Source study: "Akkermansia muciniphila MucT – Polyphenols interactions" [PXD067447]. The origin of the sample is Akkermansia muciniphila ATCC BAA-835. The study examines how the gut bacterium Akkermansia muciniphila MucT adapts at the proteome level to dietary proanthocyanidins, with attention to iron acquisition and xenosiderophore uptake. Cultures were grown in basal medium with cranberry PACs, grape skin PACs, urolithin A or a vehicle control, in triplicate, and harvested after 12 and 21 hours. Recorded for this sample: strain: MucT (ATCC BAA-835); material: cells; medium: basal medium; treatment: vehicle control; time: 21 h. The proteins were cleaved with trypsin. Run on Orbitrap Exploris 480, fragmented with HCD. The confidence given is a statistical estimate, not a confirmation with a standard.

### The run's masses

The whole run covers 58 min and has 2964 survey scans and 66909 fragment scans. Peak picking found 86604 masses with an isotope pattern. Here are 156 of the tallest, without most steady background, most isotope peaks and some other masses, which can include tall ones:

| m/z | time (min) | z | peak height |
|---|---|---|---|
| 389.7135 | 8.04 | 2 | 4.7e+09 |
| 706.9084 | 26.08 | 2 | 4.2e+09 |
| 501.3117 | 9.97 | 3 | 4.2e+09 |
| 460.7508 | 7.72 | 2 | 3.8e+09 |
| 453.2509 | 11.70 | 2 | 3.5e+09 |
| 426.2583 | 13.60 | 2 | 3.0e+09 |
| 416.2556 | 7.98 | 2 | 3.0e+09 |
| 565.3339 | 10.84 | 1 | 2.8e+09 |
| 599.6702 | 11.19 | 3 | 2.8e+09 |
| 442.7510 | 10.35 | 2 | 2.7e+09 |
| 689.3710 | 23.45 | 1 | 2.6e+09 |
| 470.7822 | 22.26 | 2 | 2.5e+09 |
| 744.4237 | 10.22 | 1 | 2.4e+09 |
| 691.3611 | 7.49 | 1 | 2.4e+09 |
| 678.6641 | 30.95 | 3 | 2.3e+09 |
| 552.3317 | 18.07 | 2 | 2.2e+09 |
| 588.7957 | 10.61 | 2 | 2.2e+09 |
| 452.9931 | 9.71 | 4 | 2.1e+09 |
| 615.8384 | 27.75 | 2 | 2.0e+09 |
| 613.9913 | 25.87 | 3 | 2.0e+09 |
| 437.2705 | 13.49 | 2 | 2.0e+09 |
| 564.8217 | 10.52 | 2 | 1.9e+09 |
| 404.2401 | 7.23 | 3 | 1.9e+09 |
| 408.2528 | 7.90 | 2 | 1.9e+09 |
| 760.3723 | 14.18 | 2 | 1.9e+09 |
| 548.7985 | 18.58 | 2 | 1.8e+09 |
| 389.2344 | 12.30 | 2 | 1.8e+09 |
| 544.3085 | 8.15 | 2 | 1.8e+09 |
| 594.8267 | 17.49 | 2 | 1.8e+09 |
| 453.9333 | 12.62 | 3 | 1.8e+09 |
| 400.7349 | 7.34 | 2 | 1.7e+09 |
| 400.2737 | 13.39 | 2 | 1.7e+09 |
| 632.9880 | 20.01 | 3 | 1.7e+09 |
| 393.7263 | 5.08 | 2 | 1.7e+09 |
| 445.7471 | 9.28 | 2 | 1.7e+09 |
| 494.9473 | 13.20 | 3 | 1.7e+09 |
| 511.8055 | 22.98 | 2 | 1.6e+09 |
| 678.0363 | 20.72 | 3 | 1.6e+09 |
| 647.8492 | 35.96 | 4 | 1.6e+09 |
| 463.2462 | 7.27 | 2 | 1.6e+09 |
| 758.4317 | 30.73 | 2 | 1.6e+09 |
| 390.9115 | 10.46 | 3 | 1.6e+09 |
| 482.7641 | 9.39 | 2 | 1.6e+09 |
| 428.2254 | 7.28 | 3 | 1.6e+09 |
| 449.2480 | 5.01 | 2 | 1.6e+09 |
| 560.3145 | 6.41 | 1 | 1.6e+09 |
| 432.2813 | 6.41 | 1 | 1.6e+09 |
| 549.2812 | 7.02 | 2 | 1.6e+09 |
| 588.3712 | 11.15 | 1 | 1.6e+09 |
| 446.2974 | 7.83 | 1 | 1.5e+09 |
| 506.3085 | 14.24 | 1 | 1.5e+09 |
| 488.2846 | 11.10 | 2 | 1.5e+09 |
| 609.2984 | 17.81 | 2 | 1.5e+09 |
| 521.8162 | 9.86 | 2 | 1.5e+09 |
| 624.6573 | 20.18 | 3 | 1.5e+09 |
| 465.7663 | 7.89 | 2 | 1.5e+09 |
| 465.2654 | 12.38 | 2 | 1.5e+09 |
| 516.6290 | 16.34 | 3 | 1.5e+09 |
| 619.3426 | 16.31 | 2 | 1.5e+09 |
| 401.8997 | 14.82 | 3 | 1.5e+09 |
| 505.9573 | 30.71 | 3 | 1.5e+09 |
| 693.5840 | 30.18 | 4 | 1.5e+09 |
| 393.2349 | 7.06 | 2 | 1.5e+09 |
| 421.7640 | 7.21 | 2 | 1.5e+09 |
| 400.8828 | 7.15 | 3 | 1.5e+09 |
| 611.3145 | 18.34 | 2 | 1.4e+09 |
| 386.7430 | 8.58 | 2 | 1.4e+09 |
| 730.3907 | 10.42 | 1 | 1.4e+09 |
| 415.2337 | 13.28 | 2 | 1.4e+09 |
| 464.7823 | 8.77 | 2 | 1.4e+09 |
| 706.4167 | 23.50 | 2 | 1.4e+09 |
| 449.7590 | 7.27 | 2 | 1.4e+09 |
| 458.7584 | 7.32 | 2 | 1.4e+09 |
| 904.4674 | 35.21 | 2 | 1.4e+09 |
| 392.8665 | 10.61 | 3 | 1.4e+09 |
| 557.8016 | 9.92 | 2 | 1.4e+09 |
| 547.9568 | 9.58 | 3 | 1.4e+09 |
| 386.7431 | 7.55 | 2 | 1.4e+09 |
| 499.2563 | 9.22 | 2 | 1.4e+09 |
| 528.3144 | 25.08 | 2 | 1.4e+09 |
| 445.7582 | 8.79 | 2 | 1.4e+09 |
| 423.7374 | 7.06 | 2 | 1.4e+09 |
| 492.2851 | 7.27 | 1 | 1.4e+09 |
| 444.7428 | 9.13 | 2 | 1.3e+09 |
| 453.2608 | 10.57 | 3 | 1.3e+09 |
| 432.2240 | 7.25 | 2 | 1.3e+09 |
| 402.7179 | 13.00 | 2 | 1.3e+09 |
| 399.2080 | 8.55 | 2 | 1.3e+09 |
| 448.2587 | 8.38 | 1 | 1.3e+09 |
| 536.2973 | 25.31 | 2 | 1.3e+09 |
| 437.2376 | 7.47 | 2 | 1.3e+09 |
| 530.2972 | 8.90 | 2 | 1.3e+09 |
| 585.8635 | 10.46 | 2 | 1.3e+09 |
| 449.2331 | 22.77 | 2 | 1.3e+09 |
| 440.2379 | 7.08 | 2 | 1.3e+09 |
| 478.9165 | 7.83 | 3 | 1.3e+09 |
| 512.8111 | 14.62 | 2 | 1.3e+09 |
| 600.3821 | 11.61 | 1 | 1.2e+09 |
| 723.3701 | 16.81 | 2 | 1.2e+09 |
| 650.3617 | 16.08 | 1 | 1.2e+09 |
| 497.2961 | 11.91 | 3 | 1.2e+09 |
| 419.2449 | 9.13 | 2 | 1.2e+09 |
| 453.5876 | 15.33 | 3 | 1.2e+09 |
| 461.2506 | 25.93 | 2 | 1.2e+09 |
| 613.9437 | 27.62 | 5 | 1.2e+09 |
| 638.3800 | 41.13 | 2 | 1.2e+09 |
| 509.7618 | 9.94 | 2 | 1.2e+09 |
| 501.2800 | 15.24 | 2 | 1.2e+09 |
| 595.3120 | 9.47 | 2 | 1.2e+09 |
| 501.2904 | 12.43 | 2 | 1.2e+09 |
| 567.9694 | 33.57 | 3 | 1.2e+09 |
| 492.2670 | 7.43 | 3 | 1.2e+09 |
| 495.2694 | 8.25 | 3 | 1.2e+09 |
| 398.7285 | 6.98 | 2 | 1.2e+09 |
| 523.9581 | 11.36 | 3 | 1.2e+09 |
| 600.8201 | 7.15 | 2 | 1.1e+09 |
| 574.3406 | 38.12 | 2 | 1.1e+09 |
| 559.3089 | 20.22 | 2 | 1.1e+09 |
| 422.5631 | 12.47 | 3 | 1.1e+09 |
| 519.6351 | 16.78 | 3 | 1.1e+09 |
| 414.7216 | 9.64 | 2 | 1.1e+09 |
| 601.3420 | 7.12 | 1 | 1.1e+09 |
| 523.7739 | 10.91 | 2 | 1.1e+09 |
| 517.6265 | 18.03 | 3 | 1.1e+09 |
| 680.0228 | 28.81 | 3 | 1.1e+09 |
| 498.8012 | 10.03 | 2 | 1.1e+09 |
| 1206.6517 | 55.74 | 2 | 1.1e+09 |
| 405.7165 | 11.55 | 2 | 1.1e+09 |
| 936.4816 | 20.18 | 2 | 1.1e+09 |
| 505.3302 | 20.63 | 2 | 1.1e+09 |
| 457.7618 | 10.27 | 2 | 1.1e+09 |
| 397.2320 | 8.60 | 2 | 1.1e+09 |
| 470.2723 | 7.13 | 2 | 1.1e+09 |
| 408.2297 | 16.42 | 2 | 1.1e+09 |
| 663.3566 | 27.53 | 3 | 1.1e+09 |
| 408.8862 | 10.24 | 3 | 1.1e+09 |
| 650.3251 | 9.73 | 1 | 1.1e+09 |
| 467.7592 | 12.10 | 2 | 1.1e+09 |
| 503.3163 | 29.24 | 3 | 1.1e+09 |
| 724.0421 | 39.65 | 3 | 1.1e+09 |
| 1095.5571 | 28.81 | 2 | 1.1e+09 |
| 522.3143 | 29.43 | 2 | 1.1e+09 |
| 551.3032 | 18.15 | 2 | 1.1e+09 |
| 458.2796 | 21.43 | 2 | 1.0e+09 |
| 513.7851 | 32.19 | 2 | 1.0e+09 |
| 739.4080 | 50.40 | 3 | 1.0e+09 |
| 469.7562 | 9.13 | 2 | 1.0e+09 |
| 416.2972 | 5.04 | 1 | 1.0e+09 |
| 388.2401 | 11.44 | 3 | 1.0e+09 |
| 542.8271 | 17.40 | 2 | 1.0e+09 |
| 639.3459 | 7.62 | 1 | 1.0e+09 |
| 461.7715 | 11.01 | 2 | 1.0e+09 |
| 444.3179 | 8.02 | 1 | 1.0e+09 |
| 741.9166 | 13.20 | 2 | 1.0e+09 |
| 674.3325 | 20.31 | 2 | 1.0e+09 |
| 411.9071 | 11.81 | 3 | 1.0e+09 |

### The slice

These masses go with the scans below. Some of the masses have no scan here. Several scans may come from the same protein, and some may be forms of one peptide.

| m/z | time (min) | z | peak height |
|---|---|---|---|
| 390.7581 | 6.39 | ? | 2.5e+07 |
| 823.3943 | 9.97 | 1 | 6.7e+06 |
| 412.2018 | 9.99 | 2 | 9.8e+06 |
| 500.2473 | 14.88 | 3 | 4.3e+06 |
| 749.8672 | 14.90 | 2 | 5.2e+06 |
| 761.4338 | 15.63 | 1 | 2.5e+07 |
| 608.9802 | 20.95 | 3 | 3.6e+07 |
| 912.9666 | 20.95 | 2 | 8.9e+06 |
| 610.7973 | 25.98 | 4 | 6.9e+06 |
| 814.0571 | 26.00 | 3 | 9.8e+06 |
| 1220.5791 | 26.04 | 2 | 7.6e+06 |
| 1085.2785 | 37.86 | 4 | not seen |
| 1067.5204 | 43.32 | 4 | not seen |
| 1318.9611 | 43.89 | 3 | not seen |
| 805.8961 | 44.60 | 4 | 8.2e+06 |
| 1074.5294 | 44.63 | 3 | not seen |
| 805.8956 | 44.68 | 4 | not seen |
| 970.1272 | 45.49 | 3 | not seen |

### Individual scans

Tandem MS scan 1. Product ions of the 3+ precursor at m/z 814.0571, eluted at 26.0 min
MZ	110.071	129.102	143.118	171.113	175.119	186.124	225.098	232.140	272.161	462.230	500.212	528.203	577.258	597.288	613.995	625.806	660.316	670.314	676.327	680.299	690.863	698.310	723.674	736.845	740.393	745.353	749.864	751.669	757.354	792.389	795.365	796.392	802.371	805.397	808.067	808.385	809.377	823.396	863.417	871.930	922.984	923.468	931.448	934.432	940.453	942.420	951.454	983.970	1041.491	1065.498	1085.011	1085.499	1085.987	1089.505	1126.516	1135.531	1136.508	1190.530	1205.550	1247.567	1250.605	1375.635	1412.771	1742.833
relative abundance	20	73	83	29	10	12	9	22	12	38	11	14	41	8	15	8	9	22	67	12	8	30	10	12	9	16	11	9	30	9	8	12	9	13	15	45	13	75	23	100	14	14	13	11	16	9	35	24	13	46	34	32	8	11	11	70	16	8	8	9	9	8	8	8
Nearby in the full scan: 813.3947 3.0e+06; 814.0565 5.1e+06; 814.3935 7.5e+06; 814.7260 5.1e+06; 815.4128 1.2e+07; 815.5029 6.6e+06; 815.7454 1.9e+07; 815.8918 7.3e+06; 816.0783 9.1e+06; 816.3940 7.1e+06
Fragment annotation: y1 175.119; y2 232.140; y4 462.230; y5 577.258; y6 676.327; y7 823.396; y8 951.454; y9 1065.498; y10++ 597.288; y11 1250.605; y11++ 625.806; y13++ 749.864; y15 1742.833; y15++ 871.930; y16++ 940.453; y17++ 983.970; y18++ 1041.491; y19++ 1085.011; y19+++ 723.674; y20++ 1135.531; y20+++ 757.354; b2 171.113; b3 272.161; b7 698.310; b8 795.365; b9 942.420; b10 1089.505; b11 1190.530; b12 1247.567; b14++ 745.353; b15++ 809.377; y7-H2O 805.397; y8-NH3 934.432; y15-NH3++ 863.417; y16-H2O++ 931.448; y20-H2O++ 1126.516; b7-H2O 680.299; b14-NH3++ 736.845; a2 143.118; a7 670.314; precursor-H2O+++ 808.067; precursor-NH3+++ 808.385; internal GK 186.124; internal SH 225.098; immonium H 110.071
Plausible peptides:
* GITSDSHPFFTGKNQFVDTEGR	confident
Source protein: 50S ribosomal protein L31 (Amuc_1430, B2UKX9)

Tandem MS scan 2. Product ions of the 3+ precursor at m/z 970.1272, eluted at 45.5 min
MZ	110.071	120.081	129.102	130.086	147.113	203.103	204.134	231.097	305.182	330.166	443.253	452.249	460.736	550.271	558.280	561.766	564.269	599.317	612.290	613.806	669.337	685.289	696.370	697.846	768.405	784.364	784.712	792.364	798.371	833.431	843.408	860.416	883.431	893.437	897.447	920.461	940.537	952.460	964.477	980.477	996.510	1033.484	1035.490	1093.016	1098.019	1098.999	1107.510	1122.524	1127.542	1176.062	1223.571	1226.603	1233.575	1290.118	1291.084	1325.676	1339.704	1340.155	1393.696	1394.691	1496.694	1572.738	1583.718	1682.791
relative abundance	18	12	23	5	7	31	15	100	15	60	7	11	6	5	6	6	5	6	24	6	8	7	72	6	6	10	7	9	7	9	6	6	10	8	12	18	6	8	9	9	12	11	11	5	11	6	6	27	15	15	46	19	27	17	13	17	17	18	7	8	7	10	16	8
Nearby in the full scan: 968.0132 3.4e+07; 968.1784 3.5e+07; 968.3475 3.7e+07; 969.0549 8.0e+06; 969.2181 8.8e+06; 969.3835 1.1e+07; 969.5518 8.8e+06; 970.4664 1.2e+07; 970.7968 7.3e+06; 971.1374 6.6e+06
Fragment annotation: y1 147.113; y2 204.134; y3 305.182; y4 452.249; y5 599.317; y6 696.370; y7 833.431; y8 920.461; y8++ 460.736; y9 1035.490; y10 1122.524; y10++ 561.766; y11 1223.571; y11++ 612.290; y13 1393.696; y14 1496.694; y15 1583.718; y15++ 792.364; y16 1682.791; y19++ 1033.484; y20++ 1098.019; y22++ 1176.062; y23++ 1233.575; y24++ 1290.118; y24+++ 860.416; y25+++ 893.437; b2 231.097; b3 330.166; b4 443.253; b5 558.280; b8 843.408; b9 980.477; b10 1127.542; b10++ 564.269; b11 1226.603; b11++ 613.806; b12 1325.676; b15 1572.738; y1-H2O 129.102; y1-NH3 130.086; b13-H2O 1394.691; b13-H2O++ 697.846; a2 203.103; internal PFFTG 550.271; immonium H 110.071; immonium F 120.081
Plausible peptides:
* TEVIDGVEHFVVSCGITSDSHPFFTGK	probable
Source protein: 50S ribosomal protein L31 (Amuc_1430, B2UKX9)

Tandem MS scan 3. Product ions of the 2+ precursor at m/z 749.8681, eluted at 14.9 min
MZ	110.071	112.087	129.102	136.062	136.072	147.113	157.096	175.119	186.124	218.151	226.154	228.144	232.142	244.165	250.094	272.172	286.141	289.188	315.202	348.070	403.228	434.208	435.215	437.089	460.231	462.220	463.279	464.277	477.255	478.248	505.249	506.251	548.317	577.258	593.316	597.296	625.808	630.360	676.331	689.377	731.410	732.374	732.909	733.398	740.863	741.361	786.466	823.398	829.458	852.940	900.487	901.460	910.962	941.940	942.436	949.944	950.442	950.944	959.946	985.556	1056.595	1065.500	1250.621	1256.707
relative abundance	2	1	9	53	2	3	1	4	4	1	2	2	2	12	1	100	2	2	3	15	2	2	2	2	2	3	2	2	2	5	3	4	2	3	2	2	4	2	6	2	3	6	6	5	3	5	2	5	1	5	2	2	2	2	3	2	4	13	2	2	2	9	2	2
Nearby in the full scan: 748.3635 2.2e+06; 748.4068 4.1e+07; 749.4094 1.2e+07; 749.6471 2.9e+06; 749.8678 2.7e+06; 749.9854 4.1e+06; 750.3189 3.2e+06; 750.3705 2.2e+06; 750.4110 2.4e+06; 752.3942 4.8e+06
Compared with scan 1, this peptide measures about 941.43 Da lighter. The peaks in common include scan 1's y1, y2, y5, y9, y10++, y11 and y11++.
Fragment annotation: y1 175.119; y2 232.142; y5 577.258; y9 1065.500; y10++ 597.296; y11 1250.621; y11++ 625.808; b6 676.331; b7 823.398; precursor-H2O++ 740.863; precursor-NH3++ 741.361; immonium R-NH3 112.087
Plausible peptides:
* FTGKNQFVDTEGR	probable
Source protein: 50S ribosomal protein L31 (Amuc_1430, B2UKX9)

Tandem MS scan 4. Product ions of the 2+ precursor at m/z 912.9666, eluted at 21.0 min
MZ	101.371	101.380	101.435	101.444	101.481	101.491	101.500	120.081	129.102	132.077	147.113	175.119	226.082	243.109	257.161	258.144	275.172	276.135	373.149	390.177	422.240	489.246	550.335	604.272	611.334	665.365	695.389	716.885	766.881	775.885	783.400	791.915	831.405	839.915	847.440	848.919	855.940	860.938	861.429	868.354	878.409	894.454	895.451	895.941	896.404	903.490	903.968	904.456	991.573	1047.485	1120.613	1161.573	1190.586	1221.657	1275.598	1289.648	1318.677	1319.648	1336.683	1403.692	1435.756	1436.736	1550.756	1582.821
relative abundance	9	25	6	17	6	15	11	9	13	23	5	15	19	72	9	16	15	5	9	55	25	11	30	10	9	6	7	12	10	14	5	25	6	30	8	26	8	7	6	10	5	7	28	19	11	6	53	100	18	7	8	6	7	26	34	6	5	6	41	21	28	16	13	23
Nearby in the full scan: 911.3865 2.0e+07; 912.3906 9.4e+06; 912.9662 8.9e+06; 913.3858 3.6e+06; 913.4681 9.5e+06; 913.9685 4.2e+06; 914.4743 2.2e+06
Fragment annotation: y1 147.113; y2 275.172; y3 422.240; y4 550.335; y5 665.365; y8 991.573; y9 1120.613; y10 1221.657; y10++ 611.334; y11 1336.683; y12 1435.756; y13 1582.821; y13++ 791.915; y14++ 855.940; b2 243.109; b3 390.177; b4 489.246; b5 604.272; b9 1047.485; b11 1275.598; b12 1403.692; b13 1550.756; b13++ 775.885; b14++ 839.915; y1-H2O 129.102; y2-H2O 257.161; y2-NH3 258.144; y11-H2O 1318.677; y11-NH3 1319.648; y13-NH3++ 783.400; b2-NH3 226.082; b3-NH3 373.149; b13-H2O++ 766.881; b14-NH3++ 831.405; precursor-H2O++ 903.968; precursor-NH3++ 904.456; internal QF 276.135; immonium F 120.081
Plausible peptides:
* NQFVDTEGRIDKFQK	confident
Source protein: 50S ribosomal protein L31 (Amuc_1430, B2UKX9)

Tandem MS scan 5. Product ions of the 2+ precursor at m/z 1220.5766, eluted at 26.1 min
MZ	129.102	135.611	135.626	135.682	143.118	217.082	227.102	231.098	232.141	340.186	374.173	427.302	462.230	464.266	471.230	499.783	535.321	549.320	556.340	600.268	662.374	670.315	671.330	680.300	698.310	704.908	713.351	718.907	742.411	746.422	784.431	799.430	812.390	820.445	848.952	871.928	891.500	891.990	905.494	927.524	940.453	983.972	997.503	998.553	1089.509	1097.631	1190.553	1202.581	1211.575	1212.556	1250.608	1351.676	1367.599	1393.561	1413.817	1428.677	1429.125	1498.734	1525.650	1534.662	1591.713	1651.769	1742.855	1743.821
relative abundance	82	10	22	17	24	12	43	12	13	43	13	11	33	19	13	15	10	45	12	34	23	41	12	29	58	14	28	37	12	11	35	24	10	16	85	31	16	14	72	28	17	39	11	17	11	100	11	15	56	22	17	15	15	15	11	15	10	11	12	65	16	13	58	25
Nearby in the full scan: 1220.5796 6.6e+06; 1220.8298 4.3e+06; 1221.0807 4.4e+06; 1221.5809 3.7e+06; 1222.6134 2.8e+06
Same neutral mass as scan 1, in a different charge state and at about the same time. Recurring here: that scan's b11, y2, y4, y11, y15, y15++, y16++ and y17++.
Fragment annotation: y2 232.141; y4 462.230; y11 1250.608; y12 1351.676; y13 1498.734; y15 1742.855; y15++ 871.928; y16++ 940.453; y17++ 983.972; b7 698.310; b10 1089.509; b11 1190.553; b7-H2O 680.300; a2 143.118; a7 670.315; precursor-H2O++ 1211.575
Plausible peptides:
* GITSDSHPFFTGKNQFVDTEGR	probable
Source protein: 50S ribosomal protein L31 (Amuc_1430, B2UKX9)

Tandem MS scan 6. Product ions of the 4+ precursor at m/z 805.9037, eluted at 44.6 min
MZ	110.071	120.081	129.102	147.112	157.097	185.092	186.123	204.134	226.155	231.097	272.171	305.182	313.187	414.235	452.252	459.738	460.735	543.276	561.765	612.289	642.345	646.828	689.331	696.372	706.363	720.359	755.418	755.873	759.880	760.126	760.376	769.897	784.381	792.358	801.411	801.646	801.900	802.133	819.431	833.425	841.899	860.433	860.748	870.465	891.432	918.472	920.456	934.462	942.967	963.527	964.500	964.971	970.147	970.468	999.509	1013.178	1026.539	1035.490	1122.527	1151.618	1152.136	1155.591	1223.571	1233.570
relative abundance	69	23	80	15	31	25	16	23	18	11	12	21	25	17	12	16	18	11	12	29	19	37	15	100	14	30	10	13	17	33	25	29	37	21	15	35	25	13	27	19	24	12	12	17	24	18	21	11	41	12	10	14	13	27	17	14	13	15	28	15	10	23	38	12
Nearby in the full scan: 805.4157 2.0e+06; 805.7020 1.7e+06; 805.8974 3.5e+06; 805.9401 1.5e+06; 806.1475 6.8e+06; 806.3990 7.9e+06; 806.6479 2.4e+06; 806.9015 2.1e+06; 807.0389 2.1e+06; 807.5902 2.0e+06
Relative to scan 2, this peptide measures about 312.23 Da heavier. Shared peaks include scan 2's y8++, y9, y10, y10++, y11, y11++, y15++ and y23++.
Fragment annotation: y1 147.112; y2 204.134; y3 305.182; y4 452.252; y6 696.372; y7 833.425; y8 920.456; y8++ 460.735; y9 1035.490; y10 1122.527; y10++ 561.765; y11 1223.571; y11++ 612.289; y15++ 792.358; y16++ 841.899; y17++ 891.432; y18++ 964.971; y19+++ 689.331; y22+++ 784.381; y23++ 1233.570; y27+++ 970.147; y28++++ 759.880; b2 185.092; b3 313.187; b3++ 157.097; b4 414.235; b5 543.276; b6 642.345; b7 755.418; b8 870.465; b10 1026.539; b11 1155.591; b12++ 646.828; b13++ 720.359; b14++ 769.897; b15++ 819.431; b18++ 942.967; b19++ 999.509; y1-H2O 129.102; y2-H2O 186.123; b18-NH3++ 934.462; precursor-NH3++++ 801.646; internal PK 226.155; internal TE 231.097; immonium H 110.071; immonium F 120.081; y28++++ isotope 760.126; y28++++ 2nd isotope 760.376; precursor-NH3++++ isotope 801.900
Plausible peptides:
* SPKTEVIDGVEHFVVSCGITSDSHPFFTGK	probable
Source protein: 50S ribosomal protein L31 (Amuc_1430, B2UKX9)

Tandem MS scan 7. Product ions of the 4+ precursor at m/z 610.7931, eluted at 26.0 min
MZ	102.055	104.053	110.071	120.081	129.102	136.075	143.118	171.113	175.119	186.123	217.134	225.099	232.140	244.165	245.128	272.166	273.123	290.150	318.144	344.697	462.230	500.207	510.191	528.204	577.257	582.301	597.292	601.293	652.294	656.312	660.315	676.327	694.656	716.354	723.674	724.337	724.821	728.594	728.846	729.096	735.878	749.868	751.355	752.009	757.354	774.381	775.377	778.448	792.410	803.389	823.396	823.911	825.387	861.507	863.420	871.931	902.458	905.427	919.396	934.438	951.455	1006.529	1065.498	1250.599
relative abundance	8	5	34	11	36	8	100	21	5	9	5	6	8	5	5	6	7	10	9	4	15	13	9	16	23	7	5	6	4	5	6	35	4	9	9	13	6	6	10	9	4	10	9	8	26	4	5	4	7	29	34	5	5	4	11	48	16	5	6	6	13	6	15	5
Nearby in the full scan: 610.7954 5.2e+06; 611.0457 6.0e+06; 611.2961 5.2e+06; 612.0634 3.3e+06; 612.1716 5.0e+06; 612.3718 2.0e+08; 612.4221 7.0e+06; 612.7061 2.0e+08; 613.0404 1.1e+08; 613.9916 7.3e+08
Same neutral mass as scan 5, in a different charge state and at about the same time. Shared peaks include scan 5's y2, y4, y11 and y15++.
Fragment annotation: y1 175.119; y2 232.140; y4 462.230; y5 577.257; y6 676.327; y7 823.396; y8 951.455; y9 1065.498; y10++ 597.292; y11 1250.599; y13++ 749.868; y15++ 871.931; y17+++ 656.312; y18+++ 694.656; y19+++ 723.674; y20+++ 757.354; b2 171.113; b18+++ 660.315; y8-NH3 934.438; y15-NH3++ 863.420; a2 143.118; a3 244.165; internal GK 186.123; internal PF-CO 217.134; internal SH 225.099; internal PF 245.128; immonium E 102.055; immonium H 110.071; immonium F 120.081
Plausible peptides:
* GITSDSHPFFTGKNQFVDTEGR	confident
Source protein: 50S ribosomal protein L31 (Amuc_1430, B2UKX9)

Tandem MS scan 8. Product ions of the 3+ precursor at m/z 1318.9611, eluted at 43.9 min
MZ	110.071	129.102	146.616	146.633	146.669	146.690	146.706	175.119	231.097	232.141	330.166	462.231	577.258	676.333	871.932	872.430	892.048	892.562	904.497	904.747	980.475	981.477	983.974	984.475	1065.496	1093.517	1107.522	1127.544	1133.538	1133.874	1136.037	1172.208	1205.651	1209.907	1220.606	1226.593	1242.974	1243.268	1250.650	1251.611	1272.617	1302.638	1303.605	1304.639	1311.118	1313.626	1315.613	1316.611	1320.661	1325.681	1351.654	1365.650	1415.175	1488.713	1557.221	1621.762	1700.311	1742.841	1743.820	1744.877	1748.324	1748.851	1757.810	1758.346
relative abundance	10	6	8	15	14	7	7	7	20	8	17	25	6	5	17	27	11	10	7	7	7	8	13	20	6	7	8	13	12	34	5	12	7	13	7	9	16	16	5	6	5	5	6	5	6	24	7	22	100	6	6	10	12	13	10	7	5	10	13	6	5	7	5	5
Relative to scan 2, this peptide measures about 1046.50 Da heavier. The peaks in common include that scan's b2, b3, b9, b10, b11 and b12. Moved by the same mass, divided by the ion's charge: scan 2's y3 to 1351.654 (y12 here), y6 to 1742.841 (y15 here), y8++ to 983.974 (y17++ here), y15++ to 1315.613 (y24++ here).
Fragment annotation: y1 175.119; y2 232.141; y4 462.231; y5 577.258; y6 676.333; y9 1065.496; y12 1351.654; y15 1742.841; y15++ 871.932; y17++ 983.974; y24++ 1315.613; b2 231.097; b3 330.166; b9 980.475; b10 1127.544; b11 1226.593; b12 1325.681; y32-NH3++ 1748.324; immonium H 110.071; y15++ isotope 872.430; b9 isotope 981.477; y17++ isotope 984.475
Plausible peptides:
* TEVIDGVEHFVVSCGITSDSHPFFTGKNQFVDTEGR	probable
Source protein: 50S ribosomal protein L31 (Amuc_1430, B2UKX9)

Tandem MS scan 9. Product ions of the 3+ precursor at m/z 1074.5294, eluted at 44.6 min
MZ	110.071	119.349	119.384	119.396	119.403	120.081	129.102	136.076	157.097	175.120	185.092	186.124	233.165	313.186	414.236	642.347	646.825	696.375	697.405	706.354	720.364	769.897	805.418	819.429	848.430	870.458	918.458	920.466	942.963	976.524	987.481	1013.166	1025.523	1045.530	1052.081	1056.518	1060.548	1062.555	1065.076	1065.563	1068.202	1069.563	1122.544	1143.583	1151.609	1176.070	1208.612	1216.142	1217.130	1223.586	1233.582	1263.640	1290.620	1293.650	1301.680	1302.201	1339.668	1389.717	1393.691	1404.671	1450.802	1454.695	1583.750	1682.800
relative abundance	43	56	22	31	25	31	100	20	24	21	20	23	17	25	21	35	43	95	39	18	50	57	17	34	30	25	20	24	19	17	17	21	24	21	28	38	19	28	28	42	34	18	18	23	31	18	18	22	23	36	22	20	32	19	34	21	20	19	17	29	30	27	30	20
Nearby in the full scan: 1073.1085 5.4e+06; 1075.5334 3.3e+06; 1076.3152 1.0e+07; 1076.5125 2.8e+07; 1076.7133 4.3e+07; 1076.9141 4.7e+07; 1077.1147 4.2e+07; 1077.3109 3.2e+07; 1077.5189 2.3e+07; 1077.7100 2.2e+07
Fragment annotation: y6 696.375; y8 920.466; y11 1223.586; y13 1393.691; y16 1682.800; y22++ 1176.070; y23++ 1233.582; y25++ 1339.668; y27++ 1454.695; b2 185.092; b3 313.186; b3++ 157.097; b4 414.236; b6 642.347; b8 870.458; b12++ 646.825; b13++ 720.364; b14++ 769.897; b15++ 819.429; b18++ 942.963; y1-H2O 129.102; y2-H2O 186.124; precursor-H2O+++ 1068.202; immonium H 110.071; immonium F 120.081
Plausible peptides:
* SPKTEVIDGVEHFVVSCGITSDSHPFFTGK via the M+1 peak	confident
Source protein: 50S ribosomal protein L31 (Amuc_1430, B2UKX9)

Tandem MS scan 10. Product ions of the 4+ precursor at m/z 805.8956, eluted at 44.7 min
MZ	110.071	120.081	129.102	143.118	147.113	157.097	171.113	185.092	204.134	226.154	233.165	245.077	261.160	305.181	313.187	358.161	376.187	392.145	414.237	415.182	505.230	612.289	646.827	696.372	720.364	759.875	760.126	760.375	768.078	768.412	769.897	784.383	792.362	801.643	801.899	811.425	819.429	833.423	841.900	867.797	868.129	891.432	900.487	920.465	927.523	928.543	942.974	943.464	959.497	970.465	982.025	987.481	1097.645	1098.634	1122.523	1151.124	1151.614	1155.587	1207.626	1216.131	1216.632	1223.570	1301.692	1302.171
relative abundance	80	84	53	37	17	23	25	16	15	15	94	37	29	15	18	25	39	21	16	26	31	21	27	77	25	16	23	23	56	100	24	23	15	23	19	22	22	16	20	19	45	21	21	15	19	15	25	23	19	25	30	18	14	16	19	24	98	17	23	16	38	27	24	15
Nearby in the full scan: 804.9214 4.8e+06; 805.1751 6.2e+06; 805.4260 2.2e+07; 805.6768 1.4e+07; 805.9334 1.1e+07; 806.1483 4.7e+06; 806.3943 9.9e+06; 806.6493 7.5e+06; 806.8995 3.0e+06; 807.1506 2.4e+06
Same precursor as scan 6 and at about the same time. Shared peaks include that scan's y10, y11, y11++, y15++, y16++, y17++, y22+++ and y28++++.
Fragment annotation: y1 147.113; y2 204.134; y3 305.181; y6 696.372; y7 833.423; y8 920.465; y10 1122.523; y11 1223.570; y11++ 612.289; y15++ 792.362; y16++ 841.900; y17++ 891.432; y22+++ 784.383; y28++++ 759.875; b2 185.092; b3 313.187; b3++ 157.097; b4 414.237; b11 1155.587; b12++ 646.827; b13++ 720.364; b14++ 769.897; b15++ 819.429; y1-H2O 129.102; precursor-NH3++++ 801.643; immonium H 110.071; immonium F 120.081; y28++++ isotope 760.126; y28++++ 2nd isotope 760.375; precursor-NH3++++ isotope 801.899
Plausible peptides:
* SPKTEVIDGVEHFVVSCGITSDSHPFFTGK	confident
Source protein: 50S ribosomal protein L31 (Amuc_1430, B2UKX9)

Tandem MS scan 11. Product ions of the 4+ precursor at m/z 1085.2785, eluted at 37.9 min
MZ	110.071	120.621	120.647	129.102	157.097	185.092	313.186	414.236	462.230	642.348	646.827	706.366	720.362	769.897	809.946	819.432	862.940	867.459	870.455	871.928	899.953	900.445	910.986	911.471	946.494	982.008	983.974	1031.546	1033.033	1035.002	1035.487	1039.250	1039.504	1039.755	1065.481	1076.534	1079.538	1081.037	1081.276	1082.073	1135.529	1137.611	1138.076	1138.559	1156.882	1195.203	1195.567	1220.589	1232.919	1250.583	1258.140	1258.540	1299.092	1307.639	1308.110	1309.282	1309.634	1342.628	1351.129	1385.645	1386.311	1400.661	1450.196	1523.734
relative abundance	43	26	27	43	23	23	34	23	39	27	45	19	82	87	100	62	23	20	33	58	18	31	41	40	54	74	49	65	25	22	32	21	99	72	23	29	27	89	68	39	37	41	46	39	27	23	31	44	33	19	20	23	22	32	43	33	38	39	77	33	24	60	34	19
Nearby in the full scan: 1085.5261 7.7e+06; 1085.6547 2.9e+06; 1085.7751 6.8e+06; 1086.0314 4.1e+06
Fragment annotation: y4 462.230; y9 1065.481; y15++ 871.928; y17++ 983.974; y20++ 1135.529; y22++ 1220.589; y24++ 1351.129; y25++ 1400.661; y26++ 1450.196; y27++ 1523.734; y31+++ 1156.882; y33+++ 1232.919; y36+++ 1342.628; y37++++ 1039.250; b2 185.092; b3 313.186; b3++ 157.097; b4 414.236; b6 642.348; b8 870.455; b12++ 646.827; b13++ 720.362; b14++ 769.897; b15++ 819.432; b16++ 862.940; y23-NH3++ 1299.092; b11-NH3 1138.559; b20-H2O++ 1076.534; immonium H 110.071; y37++++ isotope 1039.504; y37++++ 2nd isotope 1039.755
Plausible peptides:
* SPKTEVIDGVEHFVVSC(+71.04)GITSDSHPFFTGKNQFVDTEGR	possible
Source protein: 50S ribosomal protein L31 (Amuc_1430, B2UKX9), if the peptide is right

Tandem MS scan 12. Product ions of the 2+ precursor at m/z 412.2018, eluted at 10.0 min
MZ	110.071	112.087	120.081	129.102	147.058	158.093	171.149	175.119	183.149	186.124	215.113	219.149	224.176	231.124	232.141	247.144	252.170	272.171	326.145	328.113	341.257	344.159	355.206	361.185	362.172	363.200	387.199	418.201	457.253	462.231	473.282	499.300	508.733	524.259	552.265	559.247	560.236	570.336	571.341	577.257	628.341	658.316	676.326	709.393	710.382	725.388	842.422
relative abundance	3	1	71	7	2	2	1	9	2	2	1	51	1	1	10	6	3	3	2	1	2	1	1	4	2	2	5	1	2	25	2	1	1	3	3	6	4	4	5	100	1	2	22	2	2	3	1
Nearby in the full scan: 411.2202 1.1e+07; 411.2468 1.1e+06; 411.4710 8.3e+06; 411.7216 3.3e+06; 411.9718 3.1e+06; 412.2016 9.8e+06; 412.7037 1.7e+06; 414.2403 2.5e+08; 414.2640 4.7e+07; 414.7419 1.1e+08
Against scan 3, this peptide measures about 675.33 Da lighter. Recurring here: that scan's y1, y2 and y5.
Fragment annotation: y1 175.119; y2 232.141; y3 361.185; y4 462.231; y5 577.257; y6 676.326; b2 247.144; b3 362.172; y1-NH3 158.093; y2-NH3 215.113; y5-H2O 559.247; y5-NH3 560.236; y6-H2O 658.316; b3-H2O 344.159; a2 219.149; immonium R-NH3 112.087; immonium F 120.081
Plausible peptides:
* FVDTEGR	confident
Source protein: 50S ribosomal protein L31 (Amuc_1430, B2UKX9)

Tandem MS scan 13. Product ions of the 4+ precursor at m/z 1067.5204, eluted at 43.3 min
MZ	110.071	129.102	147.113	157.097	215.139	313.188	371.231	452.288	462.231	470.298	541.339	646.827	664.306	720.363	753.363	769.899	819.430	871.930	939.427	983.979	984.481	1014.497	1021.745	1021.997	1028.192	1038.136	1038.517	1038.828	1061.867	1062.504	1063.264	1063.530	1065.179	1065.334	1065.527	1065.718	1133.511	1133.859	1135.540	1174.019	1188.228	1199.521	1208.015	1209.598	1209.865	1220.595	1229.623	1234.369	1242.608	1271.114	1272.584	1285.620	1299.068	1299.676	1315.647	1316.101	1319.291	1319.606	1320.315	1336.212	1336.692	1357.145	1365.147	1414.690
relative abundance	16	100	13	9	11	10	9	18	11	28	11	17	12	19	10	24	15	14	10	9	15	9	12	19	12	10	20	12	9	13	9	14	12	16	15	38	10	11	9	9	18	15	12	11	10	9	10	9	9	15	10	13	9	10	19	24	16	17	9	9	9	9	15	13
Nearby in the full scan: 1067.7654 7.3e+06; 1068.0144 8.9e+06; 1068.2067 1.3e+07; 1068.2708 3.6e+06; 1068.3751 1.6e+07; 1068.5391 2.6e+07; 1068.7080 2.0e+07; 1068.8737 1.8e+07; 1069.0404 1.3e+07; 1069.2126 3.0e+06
Compared with scan 8, the neutral mass is about 312.19 Da heavier. Shared peaks include scan 8's y4, y15++ and y17++.
Fragment annotation: y4 462.231; y15++ 871.930; y17++ 983.979; y20++ 1135.540; y22++ 1220.595; y25++ 1365.147; y26++ 1414.690; b3 313.188; b3++ 157.097; b12++ 646.827; b13++ 720.363; b14++ 769.899; b15++ 819.430; precursor-NH3++++ 1063.264; immonium H 110.071; y17++ isotope 984.481
Plausible peptides:
* SPKTEVIDGVEHFVVSCGITSDSHPFFTGKNQFVDTEGR	probable
Source protein: 50S ribosomal protein L31 (Amuc_1430, B2UKX9)

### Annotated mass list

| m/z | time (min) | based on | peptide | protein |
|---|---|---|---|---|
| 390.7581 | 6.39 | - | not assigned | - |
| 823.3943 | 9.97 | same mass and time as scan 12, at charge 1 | FVDTEGR | 50S ribosomal protein L31 (B2UKX9) |
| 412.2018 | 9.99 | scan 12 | FVDTEGR | 50S ribosomal protein L31 (B2UKX9) |
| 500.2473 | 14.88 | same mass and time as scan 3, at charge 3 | FTGKNQFVDTEGR | 50S ribosomal protein L31 (B2UKX9) |
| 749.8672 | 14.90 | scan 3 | FTGKNQFVDTEGR | 50S ribosomal protein L31 (B2UKX9) |
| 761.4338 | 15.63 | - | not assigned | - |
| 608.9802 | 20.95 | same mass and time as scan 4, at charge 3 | NQFVDTEGRIDKFQK | 50S ribosomal protein L31 (B2UKX9) |
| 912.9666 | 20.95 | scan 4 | NQFVDTEGRIDKFQK | 50S ribosomal protein L31 (B2UKX9) |
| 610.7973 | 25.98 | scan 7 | GITSDSHPFFTGKNQFVDTEGR | 50S ribosomal protein L31 (B2UKX9) |
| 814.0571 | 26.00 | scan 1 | GITSDSHPFFTGKNQFVDTEGR | 50S ribosomal protein L31 (B2UKX9) |
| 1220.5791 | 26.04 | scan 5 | GITSDSHPFFTGKNQFVDTEGR | 50S ribosomal protein L31 (B2UKX9) |
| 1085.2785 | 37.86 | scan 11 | SPKTEVIDGVEHFVVSC(+71.04)GITSDSHPFFTGKNQFVDTEGR (only a guess) | 50S ribosomal protein L31 (B2UKX9), if the peptide is right |
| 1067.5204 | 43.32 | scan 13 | SPKTEVIDGVEHFVVSCGITSDSHPFFTGKNQFVDTEGR | 50S ribosomal protein L31 (B2UKX9) |
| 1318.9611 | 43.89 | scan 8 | TEVIDGVEHFVVSCGITSDSHPFFTGKNQFVDTEGR | 50S ribosomal protein L31 (B2UKX9) |
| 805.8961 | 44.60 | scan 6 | SPKTEVIDGVEHFVVSCGITSDSHPFFTGK | 50S ribosomal protein L31 (B2UKX9) |
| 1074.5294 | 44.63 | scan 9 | SPKTEVIDGVEHFVVSCGITSDSHPFFTGK via the M+1 peak | 50S ribosomal protein L31 (B2UKX9) |
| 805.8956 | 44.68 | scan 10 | SPKTEVIDGVEHFVVSCGITSDSHPFFTGK | 50S ribosomal protein L31 (B2UKX9) |
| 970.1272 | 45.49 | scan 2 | TEVIDGVEHFVVSCGITSDSHPFFTGK | 50S ribosomal protein L31 (B2UKX9) |

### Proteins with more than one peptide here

- Scans 1, 2, 3, 4, 5, 6, 7, 8, 9, 10, 12 and 13: 8 peptides of 50S ribosomal protein L31 (Amuc_1430, B2UKX9). These scans cover residues 49-93 of its 109 residues. Scan 11 may belong here too.